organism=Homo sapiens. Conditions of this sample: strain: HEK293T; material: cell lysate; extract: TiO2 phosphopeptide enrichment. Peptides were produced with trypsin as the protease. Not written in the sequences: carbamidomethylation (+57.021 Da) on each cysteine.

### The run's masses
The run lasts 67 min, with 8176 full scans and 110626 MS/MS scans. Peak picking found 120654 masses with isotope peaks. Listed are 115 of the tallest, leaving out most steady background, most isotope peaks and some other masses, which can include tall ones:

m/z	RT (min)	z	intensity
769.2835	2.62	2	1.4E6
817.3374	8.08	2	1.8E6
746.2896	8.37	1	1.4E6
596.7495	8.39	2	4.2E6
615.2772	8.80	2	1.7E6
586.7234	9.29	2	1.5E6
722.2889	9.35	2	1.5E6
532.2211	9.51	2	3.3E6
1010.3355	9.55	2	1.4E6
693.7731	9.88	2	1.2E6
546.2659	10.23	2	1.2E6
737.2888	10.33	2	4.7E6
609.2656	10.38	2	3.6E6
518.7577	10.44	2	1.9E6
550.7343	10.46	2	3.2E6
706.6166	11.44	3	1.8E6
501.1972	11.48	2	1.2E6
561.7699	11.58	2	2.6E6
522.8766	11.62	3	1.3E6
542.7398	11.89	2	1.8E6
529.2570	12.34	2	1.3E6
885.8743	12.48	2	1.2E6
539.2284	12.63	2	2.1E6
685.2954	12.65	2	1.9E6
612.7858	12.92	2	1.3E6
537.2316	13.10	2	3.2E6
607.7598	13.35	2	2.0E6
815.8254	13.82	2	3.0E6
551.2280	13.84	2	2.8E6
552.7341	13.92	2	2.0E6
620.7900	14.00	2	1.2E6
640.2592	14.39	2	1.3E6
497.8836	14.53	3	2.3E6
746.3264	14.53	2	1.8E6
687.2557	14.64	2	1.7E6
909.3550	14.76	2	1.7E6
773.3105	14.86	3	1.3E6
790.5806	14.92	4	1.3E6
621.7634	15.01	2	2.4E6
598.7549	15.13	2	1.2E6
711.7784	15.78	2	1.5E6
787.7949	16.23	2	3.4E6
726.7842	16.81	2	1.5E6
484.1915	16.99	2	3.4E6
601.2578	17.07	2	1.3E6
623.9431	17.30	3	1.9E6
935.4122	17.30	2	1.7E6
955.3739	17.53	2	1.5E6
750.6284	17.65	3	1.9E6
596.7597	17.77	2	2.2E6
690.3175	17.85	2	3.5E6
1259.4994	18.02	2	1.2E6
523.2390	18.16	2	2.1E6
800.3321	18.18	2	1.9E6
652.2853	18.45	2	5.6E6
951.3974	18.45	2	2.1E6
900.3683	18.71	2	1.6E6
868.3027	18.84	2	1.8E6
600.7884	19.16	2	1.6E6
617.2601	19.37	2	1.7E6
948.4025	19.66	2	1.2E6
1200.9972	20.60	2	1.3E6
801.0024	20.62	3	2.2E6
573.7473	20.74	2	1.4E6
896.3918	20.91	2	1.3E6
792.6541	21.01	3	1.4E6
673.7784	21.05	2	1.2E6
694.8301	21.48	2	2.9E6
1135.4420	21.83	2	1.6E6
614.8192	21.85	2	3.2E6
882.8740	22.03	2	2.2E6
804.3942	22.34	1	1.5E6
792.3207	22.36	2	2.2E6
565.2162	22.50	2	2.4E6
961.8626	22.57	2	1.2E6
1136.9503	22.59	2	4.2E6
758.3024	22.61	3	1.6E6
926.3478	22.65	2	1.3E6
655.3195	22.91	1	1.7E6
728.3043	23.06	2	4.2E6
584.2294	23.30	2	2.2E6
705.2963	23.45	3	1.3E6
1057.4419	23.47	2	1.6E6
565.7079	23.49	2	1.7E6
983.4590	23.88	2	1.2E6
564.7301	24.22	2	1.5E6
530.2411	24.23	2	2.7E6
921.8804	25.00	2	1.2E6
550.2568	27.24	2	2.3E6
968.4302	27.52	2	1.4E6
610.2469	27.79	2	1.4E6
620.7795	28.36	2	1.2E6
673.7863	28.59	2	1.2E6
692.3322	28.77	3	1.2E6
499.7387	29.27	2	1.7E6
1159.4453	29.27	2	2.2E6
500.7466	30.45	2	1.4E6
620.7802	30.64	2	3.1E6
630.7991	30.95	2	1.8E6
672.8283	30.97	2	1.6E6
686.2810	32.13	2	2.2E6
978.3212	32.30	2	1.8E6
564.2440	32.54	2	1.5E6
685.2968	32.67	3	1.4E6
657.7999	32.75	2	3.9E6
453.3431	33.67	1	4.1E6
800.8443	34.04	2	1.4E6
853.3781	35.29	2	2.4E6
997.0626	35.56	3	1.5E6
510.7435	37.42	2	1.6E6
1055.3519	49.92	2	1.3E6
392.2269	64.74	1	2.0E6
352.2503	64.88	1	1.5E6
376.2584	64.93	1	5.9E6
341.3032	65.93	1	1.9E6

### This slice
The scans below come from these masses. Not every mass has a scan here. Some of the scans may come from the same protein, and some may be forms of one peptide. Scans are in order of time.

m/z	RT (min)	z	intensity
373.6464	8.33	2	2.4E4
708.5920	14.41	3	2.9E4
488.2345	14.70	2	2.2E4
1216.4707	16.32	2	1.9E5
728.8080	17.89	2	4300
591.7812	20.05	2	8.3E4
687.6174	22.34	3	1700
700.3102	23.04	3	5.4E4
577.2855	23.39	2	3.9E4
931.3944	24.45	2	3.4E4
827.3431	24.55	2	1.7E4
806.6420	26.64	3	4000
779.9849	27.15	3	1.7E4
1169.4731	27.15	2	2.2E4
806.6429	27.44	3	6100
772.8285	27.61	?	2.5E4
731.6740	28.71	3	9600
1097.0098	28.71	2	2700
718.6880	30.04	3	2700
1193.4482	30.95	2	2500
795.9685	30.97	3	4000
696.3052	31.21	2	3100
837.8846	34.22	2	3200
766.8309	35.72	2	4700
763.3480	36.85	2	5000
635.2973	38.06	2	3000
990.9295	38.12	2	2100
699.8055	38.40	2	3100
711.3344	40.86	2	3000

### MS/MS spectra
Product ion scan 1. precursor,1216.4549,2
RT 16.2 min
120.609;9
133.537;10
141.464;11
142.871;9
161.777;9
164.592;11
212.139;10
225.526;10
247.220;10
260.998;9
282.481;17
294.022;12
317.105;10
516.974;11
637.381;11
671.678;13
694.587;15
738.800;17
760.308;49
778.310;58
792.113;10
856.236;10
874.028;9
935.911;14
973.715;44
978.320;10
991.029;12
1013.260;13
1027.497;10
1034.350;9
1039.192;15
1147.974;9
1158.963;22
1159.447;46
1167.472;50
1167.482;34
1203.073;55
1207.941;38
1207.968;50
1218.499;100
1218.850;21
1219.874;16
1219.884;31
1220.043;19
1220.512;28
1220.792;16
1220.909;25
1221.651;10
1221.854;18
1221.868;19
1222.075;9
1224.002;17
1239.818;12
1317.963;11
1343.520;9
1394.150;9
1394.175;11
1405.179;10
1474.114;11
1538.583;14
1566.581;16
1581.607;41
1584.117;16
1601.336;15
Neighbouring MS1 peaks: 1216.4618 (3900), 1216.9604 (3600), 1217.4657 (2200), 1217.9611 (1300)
Proposed peptides: not identified

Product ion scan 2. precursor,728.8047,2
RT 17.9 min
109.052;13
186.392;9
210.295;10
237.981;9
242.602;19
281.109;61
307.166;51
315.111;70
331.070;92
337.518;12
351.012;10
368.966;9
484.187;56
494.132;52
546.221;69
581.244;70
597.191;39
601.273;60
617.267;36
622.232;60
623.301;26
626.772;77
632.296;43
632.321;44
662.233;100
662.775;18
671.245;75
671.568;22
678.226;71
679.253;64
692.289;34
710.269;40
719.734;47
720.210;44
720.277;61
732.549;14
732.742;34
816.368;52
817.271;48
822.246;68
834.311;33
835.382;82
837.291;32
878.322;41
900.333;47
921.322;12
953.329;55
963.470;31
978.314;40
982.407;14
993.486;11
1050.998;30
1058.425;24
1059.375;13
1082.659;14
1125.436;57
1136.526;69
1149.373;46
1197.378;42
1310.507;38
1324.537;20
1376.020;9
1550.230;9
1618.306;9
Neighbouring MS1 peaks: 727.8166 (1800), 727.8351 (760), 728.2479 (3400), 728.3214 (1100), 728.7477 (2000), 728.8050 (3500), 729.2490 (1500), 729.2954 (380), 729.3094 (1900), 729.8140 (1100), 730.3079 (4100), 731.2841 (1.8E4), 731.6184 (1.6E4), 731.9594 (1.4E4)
Proposed peptides:
1. SY[+79.9663]YKPDSPEYK, probable
Source protein: Protein polybromo-1 (PBRM1, Q86U86)
Fragment ions: b2 331.070; b3 494.132; b4 622.232; y5 623.301; b6-NH3 817.271; b6 834.311; y7 835.382; b7 921.322; y8 963.470; b10 1310.507

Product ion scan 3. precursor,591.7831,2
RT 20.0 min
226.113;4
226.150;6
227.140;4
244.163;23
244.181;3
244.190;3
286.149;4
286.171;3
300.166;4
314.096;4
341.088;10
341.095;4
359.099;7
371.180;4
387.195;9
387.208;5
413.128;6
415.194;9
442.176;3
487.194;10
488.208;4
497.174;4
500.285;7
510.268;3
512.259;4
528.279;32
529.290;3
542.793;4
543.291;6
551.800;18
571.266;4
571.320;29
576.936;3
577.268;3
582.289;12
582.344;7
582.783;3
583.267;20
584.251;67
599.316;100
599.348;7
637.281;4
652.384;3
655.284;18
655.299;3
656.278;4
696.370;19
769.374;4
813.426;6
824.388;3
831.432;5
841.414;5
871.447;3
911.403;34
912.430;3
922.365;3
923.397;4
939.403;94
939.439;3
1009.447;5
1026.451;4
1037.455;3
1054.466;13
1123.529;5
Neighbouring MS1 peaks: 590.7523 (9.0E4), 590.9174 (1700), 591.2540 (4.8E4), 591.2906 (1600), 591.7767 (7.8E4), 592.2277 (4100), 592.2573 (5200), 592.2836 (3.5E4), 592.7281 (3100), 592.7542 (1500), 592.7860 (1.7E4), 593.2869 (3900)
Proposed peptides:
1. REELAPY[+79.9663]PK, secure
Source protein: Polyglutamine-binding protein 1 (PQBP1, O60828)
Fragment ions: y2-NH3 227.140; y2 244.163; b2 286.149; b5++ 300.166; internal PY[+79.9663] 341.088; a3 387.195; b3 415.194; y3 487.194; a4 500.285; b4-H2O 510.268; b4 528.279; parent-H3PO4++ 542.793; a5 571.320; b5-NH3 582.289; parent-H2O++ 582.783; parent-NH3++ 583.267; y4 584.251; b5 599.316; y5 655.284; b6 696.370; a7 911.403; b7-NH3 922.365; b7 939.403; y8-NH3 1009.447; y8 1026.451

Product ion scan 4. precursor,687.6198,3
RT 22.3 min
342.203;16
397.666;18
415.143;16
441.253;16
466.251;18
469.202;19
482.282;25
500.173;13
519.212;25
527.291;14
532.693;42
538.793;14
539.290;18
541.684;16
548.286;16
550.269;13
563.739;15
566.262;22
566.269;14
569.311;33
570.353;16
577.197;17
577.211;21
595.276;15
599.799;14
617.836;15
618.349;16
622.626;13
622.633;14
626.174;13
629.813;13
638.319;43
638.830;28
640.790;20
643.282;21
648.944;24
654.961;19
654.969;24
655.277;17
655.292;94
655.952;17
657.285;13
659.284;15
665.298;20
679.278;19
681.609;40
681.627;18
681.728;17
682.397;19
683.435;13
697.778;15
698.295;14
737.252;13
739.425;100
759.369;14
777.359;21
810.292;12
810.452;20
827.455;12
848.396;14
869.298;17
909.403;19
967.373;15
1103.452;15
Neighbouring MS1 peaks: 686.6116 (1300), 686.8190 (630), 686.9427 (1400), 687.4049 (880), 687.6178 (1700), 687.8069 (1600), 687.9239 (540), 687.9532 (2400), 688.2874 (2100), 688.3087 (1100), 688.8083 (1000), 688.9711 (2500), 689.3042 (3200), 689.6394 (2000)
Proposed peptides:
1. EAEKS[+79.9663]EDS[+79.9663]SGAAGLSGLHR, uncertain
2. EAEKS[+79.9663]EDSS[+79.9663]GAAGLSGLHR, outside chance
3. EAEKSEDS[+79.9663]S[+79.9663]GAAGLSGLHR, outside chance
Source protein: Protein polybromo-1 (PBRM1, Q86U86)
Fragment ions, assuming the first: y9++ 441.253; y4 482.282; b10-H3PO4++ 541.684; y5 569.311; b11-H3PO4++ 577.211; parent-H3PO4+++ 654.961; parent-H2O+++ 681.609; y6 682.397; b14-H3PO4++ 697.778; b6-NH3 737.252; y7 739.425; b16-NH3++ 810.292; y8 810.452; b7 869.298

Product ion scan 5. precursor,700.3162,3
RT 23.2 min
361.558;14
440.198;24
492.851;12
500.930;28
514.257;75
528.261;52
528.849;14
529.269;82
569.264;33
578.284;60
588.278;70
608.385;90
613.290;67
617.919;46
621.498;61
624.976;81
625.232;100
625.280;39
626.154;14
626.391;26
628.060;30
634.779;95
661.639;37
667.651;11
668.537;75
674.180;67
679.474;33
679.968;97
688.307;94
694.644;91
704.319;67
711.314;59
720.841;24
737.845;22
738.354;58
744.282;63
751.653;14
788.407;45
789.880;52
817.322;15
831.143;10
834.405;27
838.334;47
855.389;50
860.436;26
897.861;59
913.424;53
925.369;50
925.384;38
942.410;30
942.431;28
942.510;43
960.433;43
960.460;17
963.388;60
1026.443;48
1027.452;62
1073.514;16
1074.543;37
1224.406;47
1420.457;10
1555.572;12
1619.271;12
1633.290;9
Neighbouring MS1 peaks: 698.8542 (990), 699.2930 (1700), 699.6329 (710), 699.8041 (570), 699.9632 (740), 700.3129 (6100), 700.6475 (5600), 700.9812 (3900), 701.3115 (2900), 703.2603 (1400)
Proposed peptides: no peptide assigned

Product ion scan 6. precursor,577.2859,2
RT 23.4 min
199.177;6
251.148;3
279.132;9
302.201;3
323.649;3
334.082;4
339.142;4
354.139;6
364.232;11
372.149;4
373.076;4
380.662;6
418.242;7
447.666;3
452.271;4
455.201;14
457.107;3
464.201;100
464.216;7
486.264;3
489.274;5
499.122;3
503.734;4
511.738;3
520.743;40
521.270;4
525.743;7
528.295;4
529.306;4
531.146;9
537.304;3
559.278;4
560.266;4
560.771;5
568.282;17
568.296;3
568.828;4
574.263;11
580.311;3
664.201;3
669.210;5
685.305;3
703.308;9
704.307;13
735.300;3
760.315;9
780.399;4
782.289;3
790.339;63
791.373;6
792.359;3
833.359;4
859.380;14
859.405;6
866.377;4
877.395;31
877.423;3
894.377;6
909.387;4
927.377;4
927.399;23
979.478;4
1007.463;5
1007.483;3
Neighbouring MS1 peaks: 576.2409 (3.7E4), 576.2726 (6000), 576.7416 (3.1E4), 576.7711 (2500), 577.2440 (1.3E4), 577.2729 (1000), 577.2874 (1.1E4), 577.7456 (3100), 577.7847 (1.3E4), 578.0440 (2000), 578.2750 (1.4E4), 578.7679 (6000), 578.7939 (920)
Proposed peptides:
1. LLHSEAY[+79.9663]LK, secure
Source protein: Protein polybromo-1 (PBRM1, Q86U86)
Fragment ions: internal HSE 354.139; b3 364.232; y7-H2O++ 455.201; y7++ 464.201; y8-H2O++ 511.738; y8++ 520.743; parent-H3PO4++ 528.295; internal SEAY[+79.9663] 531.146; parent-H2O++ 568.282; y4 574.263; b5 580.311; y5-H2O 685.305; y5 703.308; y6 790.339; a7 866.377; b7 894.377; y7-H2O 909.387; y7 927.399; b8 1007.463

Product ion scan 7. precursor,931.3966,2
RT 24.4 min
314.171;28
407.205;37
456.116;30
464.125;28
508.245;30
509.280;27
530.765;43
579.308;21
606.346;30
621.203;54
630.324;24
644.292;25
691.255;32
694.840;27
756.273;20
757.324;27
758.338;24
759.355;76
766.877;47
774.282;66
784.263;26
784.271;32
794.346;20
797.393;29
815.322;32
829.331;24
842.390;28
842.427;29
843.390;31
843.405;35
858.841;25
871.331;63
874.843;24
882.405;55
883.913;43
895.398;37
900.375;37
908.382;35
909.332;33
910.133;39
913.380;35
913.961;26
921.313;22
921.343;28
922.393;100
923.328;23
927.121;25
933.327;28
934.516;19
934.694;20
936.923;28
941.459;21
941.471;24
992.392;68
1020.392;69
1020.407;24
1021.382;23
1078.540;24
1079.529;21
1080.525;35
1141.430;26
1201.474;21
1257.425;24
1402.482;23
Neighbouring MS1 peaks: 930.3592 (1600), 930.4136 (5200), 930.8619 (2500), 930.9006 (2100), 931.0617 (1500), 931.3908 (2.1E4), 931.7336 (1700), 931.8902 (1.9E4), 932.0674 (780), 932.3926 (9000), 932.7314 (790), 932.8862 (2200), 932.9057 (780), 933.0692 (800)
Proposed peptides:
1. Y[+79.9663]TEFYHVPTHSDASK, secure
Source protein: PDZ and LIM domain protein 5 (PDLIM5, Q96HC4)
Fragment ions: b3-H2O 456.116; y10-H2O++ 530.765; b4 621.203; y6 644.292; y12++ 694.840; y13++ 759.355; b5 784.263; y8 842.390; parent-H3PO4++ 882.405; b6 921.313; parent-H2O++ 922.393; y9 941.471; a7 992.392; b7 1020.392; y10 1078.540

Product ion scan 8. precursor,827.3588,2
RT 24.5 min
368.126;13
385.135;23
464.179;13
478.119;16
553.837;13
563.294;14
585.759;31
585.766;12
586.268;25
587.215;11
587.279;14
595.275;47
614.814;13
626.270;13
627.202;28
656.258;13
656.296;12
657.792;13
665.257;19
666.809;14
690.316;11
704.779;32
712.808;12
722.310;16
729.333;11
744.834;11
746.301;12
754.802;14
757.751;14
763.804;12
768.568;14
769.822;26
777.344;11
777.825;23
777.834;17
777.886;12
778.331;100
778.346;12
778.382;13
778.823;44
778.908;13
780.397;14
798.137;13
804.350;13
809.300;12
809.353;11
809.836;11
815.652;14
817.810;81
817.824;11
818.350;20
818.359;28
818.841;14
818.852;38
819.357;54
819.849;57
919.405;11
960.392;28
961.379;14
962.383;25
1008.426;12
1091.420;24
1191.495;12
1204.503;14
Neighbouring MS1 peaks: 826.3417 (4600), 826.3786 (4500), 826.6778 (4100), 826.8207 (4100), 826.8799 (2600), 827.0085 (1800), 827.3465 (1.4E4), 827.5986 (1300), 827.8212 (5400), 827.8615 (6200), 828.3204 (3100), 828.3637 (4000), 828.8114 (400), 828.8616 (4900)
Proposed peptides:
1. PNHTIY[+79.9663]INNMNDK, uncertain
Source protein: U2 small nuclear ribonucleoprotein B'' (SNRPB2, P08579), if the peptide is right
Fragment ions: b5 563.294; y11-H2O++ 712.808; y12-H2O++ 769.822; y12++ 778.823; parent-H2O++ 818.350; parent-NH3++ 818.841; parent-H2O++ M+1 818.852; parent-H2O++ M+2 819.357; b7 919.405; y8 1091.420; y9 1204.503

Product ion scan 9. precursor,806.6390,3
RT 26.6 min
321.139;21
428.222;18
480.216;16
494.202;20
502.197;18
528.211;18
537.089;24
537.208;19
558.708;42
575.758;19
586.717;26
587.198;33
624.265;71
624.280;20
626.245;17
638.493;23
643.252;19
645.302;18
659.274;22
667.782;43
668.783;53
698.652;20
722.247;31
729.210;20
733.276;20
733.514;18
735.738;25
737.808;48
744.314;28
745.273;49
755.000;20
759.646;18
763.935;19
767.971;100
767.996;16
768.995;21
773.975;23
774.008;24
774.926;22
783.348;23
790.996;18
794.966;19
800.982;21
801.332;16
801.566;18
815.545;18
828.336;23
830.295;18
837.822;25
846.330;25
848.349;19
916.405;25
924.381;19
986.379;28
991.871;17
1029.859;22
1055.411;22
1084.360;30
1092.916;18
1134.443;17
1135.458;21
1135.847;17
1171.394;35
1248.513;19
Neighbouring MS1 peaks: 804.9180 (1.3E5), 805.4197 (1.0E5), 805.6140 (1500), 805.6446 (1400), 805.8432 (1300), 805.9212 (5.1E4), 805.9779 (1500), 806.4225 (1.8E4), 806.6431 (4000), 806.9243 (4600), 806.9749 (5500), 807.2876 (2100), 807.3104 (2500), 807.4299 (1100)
Proposed peptides:
1. RDDIEDGDSMISS[+79.9663]ATS[+79.9663]DTGSAK, outside chance
2. RDDIEDGDSMISS[+79.9663]ATSDT[+79.9663]GSAK, outside chance
3. RDDIEDGDSMISS[+79.9663]ATSDTGS[+79.9663]AK, outside chance
4. RDDIEDGDSMISSAT[+79.9663]S[+79.9663]DTGSAK, outside chance
Source protein: Protein polybromo-1 (PBRM1, Q86U86), if the peptide is right
Fragment ions, assuming the first: b9++ 502.197; y11-H3PO4++ 537.208; b10-H2O++ 558.708; b11++ 624.265; b12-NH3++ 659.274; b12++ 667.782; b14-H3PO4++ 737.808; b6 744.314; y7 745.273; parent-H3PO4+++ 773.975; b7 801.332; y8 846.330; b9-NH3 986.379; y10 1084.360; b10 1134.443; y11 1171.394

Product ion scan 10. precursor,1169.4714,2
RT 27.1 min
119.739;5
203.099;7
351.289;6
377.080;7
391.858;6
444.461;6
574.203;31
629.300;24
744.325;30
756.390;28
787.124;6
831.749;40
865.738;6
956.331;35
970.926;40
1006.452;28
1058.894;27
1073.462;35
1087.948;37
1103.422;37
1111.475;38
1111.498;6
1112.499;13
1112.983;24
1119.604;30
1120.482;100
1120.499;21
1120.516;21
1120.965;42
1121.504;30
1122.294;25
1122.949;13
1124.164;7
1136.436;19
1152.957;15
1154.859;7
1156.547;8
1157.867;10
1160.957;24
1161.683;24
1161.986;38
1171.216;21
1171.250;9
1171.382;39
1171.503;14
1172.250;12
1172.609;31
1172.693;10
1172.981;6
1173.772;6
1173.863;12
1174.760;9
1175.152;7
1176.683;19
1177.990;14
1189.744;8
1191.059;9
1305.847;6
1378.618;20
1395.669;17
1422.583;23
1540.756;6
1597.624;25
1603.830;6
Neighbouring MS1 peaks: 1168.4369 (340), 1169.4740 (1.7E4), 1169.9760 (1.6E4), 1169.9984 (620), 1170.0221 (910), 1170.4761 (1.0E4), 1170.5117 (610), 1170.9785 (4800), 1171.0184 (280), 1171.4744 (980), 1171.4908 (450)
Proposed peptides:
1. RDDIEDGDS[+79.9663]MISSATSDTGSAK, outside chance
2. RDDIEDGDSMIS[+79.9663]SATSDTGSAK, outside chance
3. RDDIEDGDSMISS[+79.9663]ATSDTGSAK, outside chance
4. RDDIEDGDSMISSATS[+79.9663]DTGSAK, outside chance
Source protein: Protein polybromo-1 (PBRM1, Q86U86), if the peptide is right
Fragment ions, assuming the first: b5 629.300; b6 744.325; parent-H3PO4++ 1120.482; parent-NH3++ 1160.957; y14 1422.583

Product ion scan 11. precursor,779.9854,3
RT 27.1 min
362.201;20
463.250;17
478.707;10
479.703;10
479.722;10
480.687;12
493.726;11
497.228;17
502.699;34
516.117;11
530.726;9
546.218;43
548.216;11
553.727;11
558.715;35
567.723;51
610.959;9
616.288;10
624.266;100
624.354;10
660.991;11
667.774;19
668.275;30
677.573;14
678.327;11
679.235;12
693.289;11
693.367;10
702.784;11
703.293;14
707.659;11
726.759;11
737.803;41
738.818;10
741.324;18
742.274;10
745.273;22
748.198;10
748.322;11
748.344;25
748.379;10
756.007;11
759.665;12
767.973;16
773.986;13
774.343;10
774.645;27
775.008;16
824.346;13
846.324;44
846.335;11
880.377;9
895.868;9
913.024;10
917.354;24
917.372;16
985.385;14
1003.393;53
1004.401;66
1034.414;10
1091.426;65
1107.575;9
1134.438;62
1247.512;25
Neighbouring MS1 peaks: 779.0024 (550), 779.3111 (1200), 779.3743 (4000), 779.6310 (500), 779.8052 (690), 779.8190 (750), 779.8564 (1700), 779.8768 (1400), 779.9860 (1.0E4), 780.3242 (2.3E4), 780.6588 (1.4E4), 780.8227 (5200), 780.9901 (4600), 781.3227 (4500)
Proposed peptides:
1. RDDIEDGDSMISSATS[+79.9663]DTGSAK, probable
Source protein: Protein polybromo-1 (PBRM1, Q86U86)
Fragment ions: y4 362.201; y5 463.250; y11-H3PO4++ 497.228; y10++ 502.699; y11++ 546.218; b10-H2O++ 558.715; b10++ 567.723; b11++ 624.266; b12++ 667.774; y13++ 668.275; b13-NH3++ 702.784; y14-NH3++ 703.293; b14-H2O++ 737.803; y7 745.273; y8-H3PO4 748.344; parent-H2O+++ 773.986; y8 846.324; y9 917.354; b9-H2O 985.385; b9 1003.393; y10 1004.401; y11 1091.426; b10 1134.438; b11 1247.512

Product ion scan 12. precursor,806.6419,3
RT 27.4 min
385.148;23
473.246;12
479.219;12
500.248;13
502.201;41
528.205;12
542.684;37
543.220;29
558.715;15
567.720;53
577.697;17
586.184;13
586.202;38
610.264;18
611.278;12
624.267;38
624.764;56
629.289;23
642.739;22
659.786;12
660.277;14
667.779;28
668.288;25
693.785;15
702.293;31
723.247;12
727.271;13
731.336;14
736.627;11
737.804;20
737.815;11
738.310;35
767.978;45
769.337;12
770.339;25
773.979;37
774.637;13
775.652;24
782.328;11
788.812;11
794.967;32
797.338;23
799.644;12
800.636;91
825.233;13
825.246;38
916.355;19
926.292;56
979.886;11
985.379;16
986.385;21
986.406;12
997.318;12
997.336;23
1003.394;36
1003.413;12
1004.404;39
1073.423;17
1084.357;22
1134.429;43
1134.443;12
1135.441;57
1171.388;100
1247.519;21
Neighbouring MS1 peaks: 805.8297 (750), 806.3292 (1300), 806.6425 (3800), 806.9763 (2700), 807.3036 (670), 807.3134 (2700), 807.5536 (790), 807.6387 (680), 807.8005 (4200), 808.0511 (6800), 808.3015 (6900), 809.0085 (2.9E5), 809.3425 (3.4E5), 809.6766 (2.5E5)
Proposed peptides:
1. RDDIEDGDSMISSATS[+79.9663]DTGS[+79.9663]AK, uncertain
2. RDDIEDGDSMISSATSDT[+79.9663]GS[+79.9663]AK, outside chance
3. RDDIEDGDSMISSATS[+79.9663]DT[+79.9663]GSAK, outside chance
Source protein: Protein polybromo-1 (PBRM1, Q86U86)
Fragment ions, assuming the first: y3 385.148; b4 500.248; b9++ 502.201; y10++ 542.684; y5 543.220; b10-H2O++ 558.715; b10++ 567.720; y11-NH3++ 577.697; y11++ 586.202; b5-H2O 611.278; b11++ 624.267; b11++ M+1 624.764; b5 629.289; y12++ 642.739; b12++ 667.779; b13-H2O++ 702.293; y7-H3PO4 727.271; b14-H2O++ 737.804; b14-NH3++ 738.310; parent-H3PO4+++ 773.979; b15-NH3++ 788.812; b15++ 797.338; parent-H2O+++ 800.636; y7 825.246; b8 916.355; y8 926.292; b18-H2O++ 979.886; b9-H2O 985.379; b9-NH3 986.385; y9 997.336; b9 1003.394; b9 M+1 1004.404; y11-H3PO4 1073.423; y10 1084.357; b10 1134.443; y11 1171.388; b11 1247.519

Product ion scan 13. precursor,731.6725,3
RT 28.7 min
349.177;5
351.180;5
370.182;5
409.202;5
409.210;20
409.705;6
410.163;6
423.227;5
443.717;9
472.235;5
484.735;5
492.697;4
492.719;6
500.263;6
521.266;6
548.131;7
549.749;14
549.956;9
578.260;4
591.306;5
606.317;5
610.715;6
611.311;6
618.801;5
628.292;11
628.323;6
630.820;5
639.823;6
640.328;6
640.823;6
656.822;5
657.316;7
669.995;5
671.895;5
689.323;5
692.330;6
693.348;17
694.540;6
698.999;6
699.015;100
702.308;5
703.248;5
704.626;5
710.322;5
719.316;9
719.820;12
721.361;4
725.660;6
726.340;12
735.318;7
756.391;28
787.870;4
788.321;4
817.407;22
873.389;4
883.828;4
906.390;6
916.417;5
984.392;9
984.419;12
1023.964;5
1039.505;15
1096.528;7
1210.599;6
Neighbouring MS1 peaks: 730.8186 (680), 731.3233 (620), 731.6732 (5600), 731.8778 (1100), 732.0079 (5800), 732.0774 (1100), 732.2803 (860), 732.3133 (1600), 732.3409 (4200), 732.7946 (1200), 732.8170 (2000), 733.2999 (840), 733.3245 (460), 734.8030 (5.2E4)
Proposed peptides:
1. KPGDASSLPDAGLS[+79.9663]PGSQVDSK, probable
Source protein: Unconventional myosin-IXb (MYO9B, Q13459)
Fragment ions: y3 349.177; b8-NH3++ 370.182; y8++ 409.210; y9-H3PO4++ 443.717; b10++ 484.735; y9++ 492.697; y10-H3PO4++ 500.263; b14-H3PO4++ 639.823; b14-H3PO4++ M+1 640.328; parent-H3PO4+++ 699.015; y14-H2O++ 710.322; y14++ 719.316; y14++ M+1 719.820; parent-H2O+++ 725.660; b8 756.391; y8 817.407; b18++ 873.389; y9 984.392; y20++ 984.419; b21++ 1023.964; b11 1039.505; b12 1096.528

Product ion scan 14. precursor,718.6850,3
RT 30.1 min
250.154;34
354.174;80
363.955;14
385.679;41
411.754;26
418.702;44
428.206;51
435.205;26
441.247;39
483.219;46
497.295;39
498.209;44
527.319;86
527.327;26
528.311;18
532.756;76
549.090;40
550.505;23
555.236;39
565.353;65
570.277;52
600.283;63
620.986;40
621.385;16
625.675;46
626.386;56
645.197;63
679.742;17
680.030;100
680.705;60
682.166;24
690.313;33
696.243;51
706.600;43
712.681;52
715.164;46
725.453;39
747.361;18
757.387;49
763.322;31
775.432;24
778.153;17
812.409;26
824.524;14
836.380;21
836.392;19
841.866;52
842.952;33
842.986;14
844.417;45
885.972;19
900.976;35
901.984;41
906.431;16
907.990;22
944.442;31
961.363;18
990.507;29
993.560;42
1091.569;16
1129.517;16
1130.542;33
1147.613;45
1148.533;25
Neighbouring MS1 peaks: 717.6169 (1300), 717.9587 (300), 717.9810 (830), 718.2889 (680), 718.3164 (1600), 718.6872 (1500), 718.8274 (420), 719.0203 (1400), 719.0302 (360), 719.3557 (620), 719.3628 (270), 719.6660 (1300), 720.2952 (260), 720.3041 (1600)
Proposed peptides:
1. PQQPQQEEVTS[+79.9663]PVVPPSVK, favoured
2. PQQPQQEEVT[+79.9663]SPVVPPSVK, outside chance
Source protein: Nuclear receptor-binding protein (NRBP1, Q9UHY1)
Fragment ions, assuming the first: b3 354.174; y8++ 411.754; y5 527.319; y6 626.386; b6-NH3 690.313; parent-H2O+++ 712.681; y7 725.453; b7 836.392; b10-NH3 1148.533

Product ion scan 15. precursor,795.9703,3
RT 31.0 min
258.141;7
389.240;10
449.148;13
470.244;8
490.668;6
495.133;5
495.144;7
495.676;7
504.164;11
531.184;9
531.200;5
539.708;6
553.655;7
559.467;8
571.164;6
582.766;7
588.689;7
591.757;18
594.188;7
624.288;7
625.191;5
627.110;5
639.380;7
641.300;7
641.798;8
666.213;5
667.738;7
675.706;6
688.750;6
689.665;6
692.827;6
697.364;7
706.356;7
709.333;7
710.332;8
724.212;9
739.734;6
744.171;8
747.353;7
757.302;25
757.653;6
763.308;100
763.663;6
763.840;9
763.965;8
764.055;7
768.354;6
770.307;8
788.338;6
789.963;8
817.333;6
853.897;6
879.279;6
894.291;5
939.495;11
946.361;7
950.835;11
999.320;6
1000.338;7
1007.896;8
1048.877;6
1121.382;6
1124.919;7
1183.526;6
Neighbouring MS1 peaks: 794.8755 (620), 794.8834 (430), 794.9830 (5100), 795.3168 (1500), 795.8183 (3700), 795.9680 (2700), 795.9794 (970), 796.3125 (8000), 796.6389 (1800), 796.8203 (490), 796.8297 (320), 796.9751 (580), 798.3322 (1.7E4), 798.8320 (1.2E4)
Proposed peptides:
1. HY[+79.9663]NEEGS[+79.9663]QVY[+79.9663]NDAHILEK, probable
Source protein: Protein polybromo-1 (PBRM1, Q86U86)
Fragment ions: y2-H2O 258.141; y3 389.240; y8++ 470.244; b3 495.144; b8-H3PO4++ 504.164; y9-H2O++ 582.766; y9++ 591.757; y5 639.380; y10++ 641.300; y10++ M+1 641.798; b10++ 724.212; parent-H3PO4+++ 763.308; y13-H3PO4++ 768.354; parent-H2O+++ 789.963; y13++ 817.333; b7-H3PO4 879.279; y8 939.495; y15++ 946.361; b15++ 999.320; y17++ 1124.919

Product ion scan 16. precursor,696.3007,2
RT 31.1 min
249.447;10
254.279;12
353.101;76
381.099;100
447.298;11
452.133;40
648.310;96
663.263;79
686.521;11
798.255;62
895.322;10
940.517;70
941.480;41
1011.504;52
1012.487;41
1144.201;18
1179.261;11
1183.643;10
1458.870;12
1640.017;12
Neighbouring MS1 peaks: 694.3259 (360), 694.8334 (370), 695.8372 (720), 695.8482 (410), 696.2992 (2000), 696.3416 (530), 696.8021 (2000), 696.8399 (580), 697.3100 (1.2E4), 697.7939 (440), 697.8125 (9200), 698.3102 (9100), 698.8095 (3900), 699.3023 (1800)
Proposed peptides:
1. HY[+79.9663]APLQAY[+79.9663]LR, uncertain
Source protein: E1A-binding protein p400 (EP400, Q96L91), if the peptide is right
Fragment ions: a2 353.101; b2 381.099; b3 452.133; y8 1011.504

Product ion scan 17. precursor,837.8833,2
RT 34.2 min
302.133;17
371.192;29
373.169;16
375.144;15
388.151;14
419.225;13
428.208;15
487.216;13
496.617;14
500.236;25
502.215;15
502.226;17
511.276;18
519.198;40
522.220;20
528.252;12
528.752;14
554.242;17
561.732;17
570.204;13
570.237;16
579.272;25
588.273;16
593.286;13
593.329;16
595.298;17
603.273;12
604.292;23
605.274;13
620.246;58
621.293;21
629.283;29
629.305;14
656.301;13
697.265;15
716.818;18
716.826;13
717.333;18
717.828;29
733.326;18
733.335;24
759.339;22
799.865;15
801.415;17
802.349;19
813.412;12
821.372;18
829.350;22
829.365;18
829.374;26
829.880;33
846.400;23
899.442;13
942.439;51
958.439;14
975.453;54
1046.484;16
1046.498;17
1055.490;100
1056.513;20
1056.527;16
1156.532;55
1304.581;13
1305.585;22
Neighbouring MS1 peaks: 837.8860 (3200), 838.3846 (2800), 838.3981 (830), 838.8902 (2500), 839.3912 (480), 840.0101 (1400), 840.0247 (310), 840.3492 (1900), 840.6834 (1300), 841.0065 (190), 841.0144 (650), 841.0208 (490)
Proposed peptides:
1. LEQEEAELLTY[+79.9663]TR, secure
Source protein: E1A-binding protein p400 (EP400, Q96L91)
Fragment ions: b3 371.192; b4 500.236; y3 519.198; y9-H2O++ 579.272; y9++ 588.273; y4 620.246; b5 629.283; y11++ 716.818; y5 733.326; b7 829.350; parent-NH3++ 829.374; parent-NH3++ M+1 829.880; y6 846.400; b8 942.439; y7-NH3 958.439; y7 975.453; y8 1046.498; y10 1304.581

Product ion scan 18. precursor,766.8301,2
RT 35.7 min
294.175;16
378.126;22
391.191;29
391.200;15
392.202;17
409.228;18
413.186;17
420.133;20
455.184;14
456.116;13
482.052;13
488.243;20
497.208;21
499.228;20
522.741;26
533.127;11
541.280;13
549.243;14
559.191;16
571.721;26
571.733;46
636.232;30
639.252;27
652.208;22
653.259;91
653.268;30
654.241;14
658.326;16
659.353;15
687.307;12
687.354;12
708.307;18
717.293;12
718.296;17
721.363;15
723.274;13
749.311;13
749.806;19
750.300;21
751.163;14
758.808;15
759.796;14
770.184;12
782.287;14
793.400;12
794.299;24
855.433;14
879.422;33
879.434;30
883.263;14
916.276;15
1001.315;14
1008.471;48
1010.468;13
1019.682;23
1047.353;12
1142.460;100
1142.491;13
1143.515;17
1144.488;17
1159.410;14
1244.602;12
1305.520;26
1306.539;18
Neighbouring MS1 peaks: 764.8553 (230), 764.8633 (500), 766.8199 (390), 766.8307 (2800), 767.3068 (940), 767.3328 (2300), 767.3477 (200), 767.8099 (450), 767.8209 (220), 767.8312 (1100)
Proposed peptides:
1. VQYPDY[+79.9663]Y[+79.9663]AIIK, secure
Source protein: Protein polybromo-1 (PBRM1, Q86U86)
Fragment ions: b3 391.200; b4 488.243; y8++ 571.733; y9++ 653.268; y5 687.354; y10++ 717.293; y8 1142.460; y9 1305.520
Looks chimeric with: DFDFESANAQFNK/2 at m/z 766.83, with b5 654.241; y6 721.363; y8 879.434; y9 1008.471

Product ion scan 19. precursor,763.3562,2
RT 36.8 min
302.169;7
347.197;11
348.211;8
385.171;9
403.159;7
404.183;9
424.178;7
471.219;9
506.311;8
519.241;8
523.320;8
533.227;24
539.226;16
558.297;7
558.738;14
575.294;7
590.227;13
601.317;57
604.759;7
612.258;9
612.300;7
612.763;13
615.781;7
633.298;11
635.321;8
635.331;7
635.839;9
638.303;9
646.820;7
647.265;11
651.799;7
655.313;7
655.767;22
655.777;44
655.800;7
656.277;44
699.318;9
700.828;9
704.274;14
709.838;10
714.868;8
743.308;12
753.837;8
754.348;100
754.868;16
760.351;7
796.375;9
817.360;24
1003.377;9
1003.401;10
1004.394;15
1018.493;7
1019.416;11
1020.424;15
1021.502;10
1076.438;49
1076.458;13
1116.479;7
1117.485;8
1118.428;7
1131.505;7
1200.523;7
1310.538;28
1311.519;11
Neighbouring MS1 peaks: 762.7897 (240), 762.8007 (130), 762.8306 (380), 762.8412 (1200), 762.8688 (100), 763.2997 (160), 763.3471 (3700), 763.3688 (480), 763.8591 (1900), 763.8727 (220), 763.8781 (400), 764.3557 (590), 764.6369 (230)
Proposed peptides:
1. QPAILY[+79.9663]QVEDNR, secure
Source protein: Serine/threonine-protein kinase WNK3 (WNK3, Q9BYP7)
Fragment ions: y3 404.183; b5 523.320; y4 533.227; y8++ 558.738; y11++ 699.318; parent-H2O++ 754.348; y6 760.351; y7 1003.377; y8 1116.479; y8 M+1 1117.485

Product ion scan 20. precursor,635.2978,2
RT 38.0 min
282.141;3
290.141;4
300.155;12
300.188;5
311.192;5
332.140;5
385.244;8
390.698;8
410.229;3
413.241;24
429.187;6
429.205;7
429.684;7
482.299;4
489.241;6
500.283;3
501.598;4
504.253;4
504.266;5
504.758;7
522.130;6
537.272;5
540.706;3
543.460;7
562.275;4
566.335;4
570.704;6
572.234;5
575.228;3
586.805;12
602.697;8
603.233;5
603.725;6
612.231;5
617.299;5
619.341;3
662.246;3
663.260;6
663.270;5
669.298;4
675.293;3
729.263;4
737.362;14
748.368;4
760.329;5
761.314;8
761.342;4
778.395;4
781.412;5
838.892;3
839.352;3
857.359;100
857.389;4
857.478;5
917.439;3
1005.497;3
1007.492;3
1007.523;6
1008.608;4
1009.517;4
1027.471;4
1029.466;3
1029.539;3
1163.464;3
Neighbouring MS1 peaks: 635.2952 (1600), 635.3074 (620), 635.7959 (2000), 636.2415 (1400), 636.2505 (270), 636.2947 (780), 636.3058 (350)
Proposed peptides:
1. LEGLPPSWY[+79.9663]K, probable
Source protein: Polyglutamine-binding protein 1 (PQBP1, O60828)
Fragment ions: b3-H2O 282.141; b3 300.155; a4 385.244; b4 413.241; y6++ 429.187; y4 663.260; y6-H2O 839.352; y6 857.359; y8 1027.471

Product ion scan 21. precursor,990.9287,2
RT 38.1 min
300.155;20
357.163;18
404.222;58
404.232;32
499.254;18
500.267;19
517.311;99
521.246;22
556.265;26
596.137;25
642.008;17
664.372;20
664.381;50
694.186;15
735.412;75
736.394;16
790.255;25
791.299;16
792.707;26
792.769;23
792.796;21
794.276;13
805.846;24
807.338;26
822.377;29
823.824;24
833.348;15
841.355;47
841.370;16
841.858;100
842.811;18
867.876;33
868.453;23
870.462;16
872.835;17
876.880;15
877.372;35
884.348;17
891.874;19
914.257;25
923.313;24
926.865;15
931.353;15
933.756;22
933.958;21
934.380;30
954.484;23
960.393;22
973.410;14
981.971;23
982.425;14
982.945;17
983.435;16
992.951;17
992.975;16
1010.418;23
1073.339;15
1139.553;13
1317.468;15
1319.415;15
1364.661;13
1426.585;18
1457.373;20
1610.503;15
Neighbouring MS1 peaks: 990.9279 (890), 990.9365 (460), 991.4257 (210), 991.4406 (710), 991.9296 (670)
Proposed peptides:
1. EVAAQGNDYS[+79.9663]MAFLTQR, probable
2. EVAAQGNDY[+79.9663]SMAFLTQR, outside chance
Source protein: E1A-binding protein p400 (EP400, Q96L91)
Fragment ions, assuming the first: b3 300.155; y3 404.222; b5 499.254; y4 517.311; b6 556.265; y5 664.381; y6 735.412; y13++ 805.846; y14++ 841.355; y15-H2O++ 867.876; y15++ 876.880; parent-NH3++ 982.425; b12 1317.468

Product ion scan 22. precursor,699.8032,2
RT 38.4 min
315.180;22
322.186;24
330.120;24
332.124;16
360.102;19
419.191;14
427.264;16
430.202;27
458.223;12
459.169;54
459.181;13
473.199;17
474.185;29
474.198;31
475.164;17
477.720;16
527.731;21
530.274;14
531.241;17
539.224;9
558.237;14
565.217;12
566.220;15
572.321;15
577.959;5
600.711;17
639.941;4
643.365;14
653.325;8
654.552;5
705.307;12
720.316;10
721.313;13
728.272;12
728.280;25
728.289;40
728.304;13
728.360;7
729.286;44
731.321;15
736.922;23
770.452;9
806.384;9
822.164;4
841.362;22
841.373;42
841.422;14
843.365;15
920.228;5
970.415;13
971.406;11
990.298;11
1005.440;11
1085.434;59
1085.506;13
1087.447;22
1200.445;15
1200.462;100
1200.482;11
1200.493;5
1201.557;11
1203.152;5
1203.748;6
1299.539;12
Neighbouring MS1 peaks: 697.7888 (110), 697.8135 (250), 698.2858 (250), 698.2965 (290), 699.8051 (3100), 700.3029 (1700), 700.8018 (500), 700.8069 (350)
Proposed peptides:
1. VVDDEIYY[+79.9663]FR, probable
2. VVDDEIY[+79.9663]YFR, outside chance
Source protein: Protein polybromo-1 (PBRM1, Q86U86)
Fragment ions, assuming the first: y2 322.186; internal DDE 360.102; internal VDDE 459.169; b5 558.237; y3 565.217; b6-H2O 653.325; y4 728.280; y5 841.362; y6 970.415; y7 1085.434; y8 1200.462; y9 1299.539

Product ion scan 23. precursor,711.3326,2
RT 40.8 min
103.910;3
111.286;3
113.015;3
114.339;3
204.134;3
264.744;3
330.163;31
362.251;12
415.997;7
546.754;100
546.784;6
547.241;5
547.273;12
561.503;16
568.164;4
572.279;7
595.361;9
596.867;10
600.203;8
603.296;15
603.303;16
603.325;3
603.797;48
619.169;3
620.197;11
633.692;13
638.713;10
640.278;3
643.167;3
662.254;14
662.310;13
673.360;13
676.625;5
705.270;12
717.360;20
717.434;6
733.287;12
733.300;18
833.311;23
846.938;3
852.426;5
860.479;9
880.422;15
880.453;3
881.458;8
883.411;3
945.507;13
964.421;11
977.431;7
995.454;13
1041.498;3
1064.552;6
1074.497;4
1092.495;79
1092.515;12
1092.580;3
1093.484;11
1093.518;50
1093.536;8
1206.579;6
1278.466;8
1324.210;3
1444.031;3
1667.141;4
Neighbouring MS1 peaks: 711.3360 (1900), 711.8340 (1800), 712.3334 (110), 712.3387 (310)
Proposed peptides:
1. SELPDYY[+79.9663]LTIK, probable
Source protein: Protein polybromo-1 (PBRM1, Q86U86)
Fragment ions: b3 330.163; y8++ 546.754; y9++ 603.296; y5 717.360; internal PDYY[+79.9663]LT 833.311; y6 880.422; y7-H2O 977.431; y7 995.454; y8-H2O 1074.497; y8 1092.495

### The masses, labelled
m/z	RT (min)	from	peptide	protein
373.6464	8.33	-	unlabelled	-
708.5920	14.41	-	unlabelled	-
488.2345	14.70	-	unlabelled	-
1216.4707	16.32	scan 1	unlabelled	-
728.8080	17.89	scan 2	SY[+79.9663]YKPDSPEYK	PBRM1
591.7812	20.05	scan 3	REELAPY[+79.9663]PK	PQBP1
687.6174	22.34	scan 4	EAEKS[+79.9663]EDS[+79.9663]SGAAGLSGLHR (site uncertain)	PBRM1
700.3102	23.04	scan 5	unlabelled	-
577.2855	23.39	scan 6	LLHSEAY[+79.9663]LK	PBRM1
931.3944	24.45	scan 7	Y[+79.9663]TEFYHVPTHSDASK	PDLIM5
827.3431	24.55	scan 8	PNHTIY[+79.9663]INNMNDK (only a guess)	SNRPB2, if the peptide is right
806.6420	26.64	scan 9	RDDIEDGDSMISS[+79.9663]ATS[+79.9663]DTGSAK (only a guess)	PBRM1, if the peptide is right
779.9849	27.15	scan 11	RDDIEDGDSMISSATS[+79.9663]DTGSAK	PBRM1
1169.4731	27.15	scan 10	RDDIEDGDS[+79.9663]MISSATSDTGSAK (only a guess)	PBRM1, if the peptide is right
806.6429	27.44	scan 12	RDDIEDGDSMISSATS[+79.9663]DTGS[+79.9663]AK (site uncertain)	PBRM1
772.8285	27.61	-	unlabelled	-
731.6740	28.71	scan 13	KPGDASSLPDAGLS[+79.9663]PGSQVDSK	MYO9B
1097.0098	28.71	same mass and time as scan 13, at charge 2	KPGDASSLPDAGLS[+79.9663]PGSQVDSK	MYO9B
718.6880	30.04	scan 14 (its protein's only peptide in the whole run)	PQQPQQEEVTS[+79.9663]PVVPPSVK (site uncertain)	NRBP1 (rests on one peptide)
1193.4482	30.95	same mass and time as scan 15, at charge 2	HY[+79.9663]NEEGS[+79.9663]QVY[+79.9663]NDAHILEK	PBRM1
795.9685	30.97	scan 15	HY[+79.9663]NEEGS[+79.9663]QVY[+79.9663]NDAHILEK	PBRM1
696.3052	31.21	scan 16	HY[+79.9663]APLQAY[+79.9663]LR (uncertain)	EP400, if the peptide is right
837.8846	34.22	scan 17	LEQEEAELLTY[+79.9663]TR	EP400
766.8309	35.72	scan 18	VQYPDY[+79.9663]Y[+79.9663]AIIK	PBRM1
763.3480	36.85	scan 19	QPAILY[+79.9663]QVEDNR	WNK3
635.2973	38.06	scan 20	LEGLPPSWY[+79.9663]K	PQBP1
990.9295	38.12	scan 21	EVAAQGNDYS[+79.9663]MAFLTQR (site uncertain)	EP400
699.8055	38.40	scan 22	VVDDEIYY[+79.9663]FR (site uncertain)	PBRM1
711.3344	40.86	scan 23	SELPDYY[+79.9663]LTIK	PBRM1

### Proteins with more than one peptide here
- Scans 2, 4, 6, 11, 12, 15, 18, 22 and 23: 8 peptides of Protein polybromo-1 (PBRM1, Q86U86). These scans cover residues 125-135, 215-225, 490-511, 599-616, 691-701, 927-945, 1283-1292 and 1604-1612 of its 1689 residues. Scans 9 and 10 may belong here too.
- Scans 3 and 20: 2 peptides of Polyglutamine-binding protein 1 (PQBP1, O60828). These scans cover residues 45-54 and 181-189 of its 265 residues.
- Scans 17 and 21: 2 peptides of E1A-binding protein p400 (EP400, Q96L91). These scans cover residues 2042-2058 and 2213-2225 of its 3159 residues. Scan 16 may belong here too.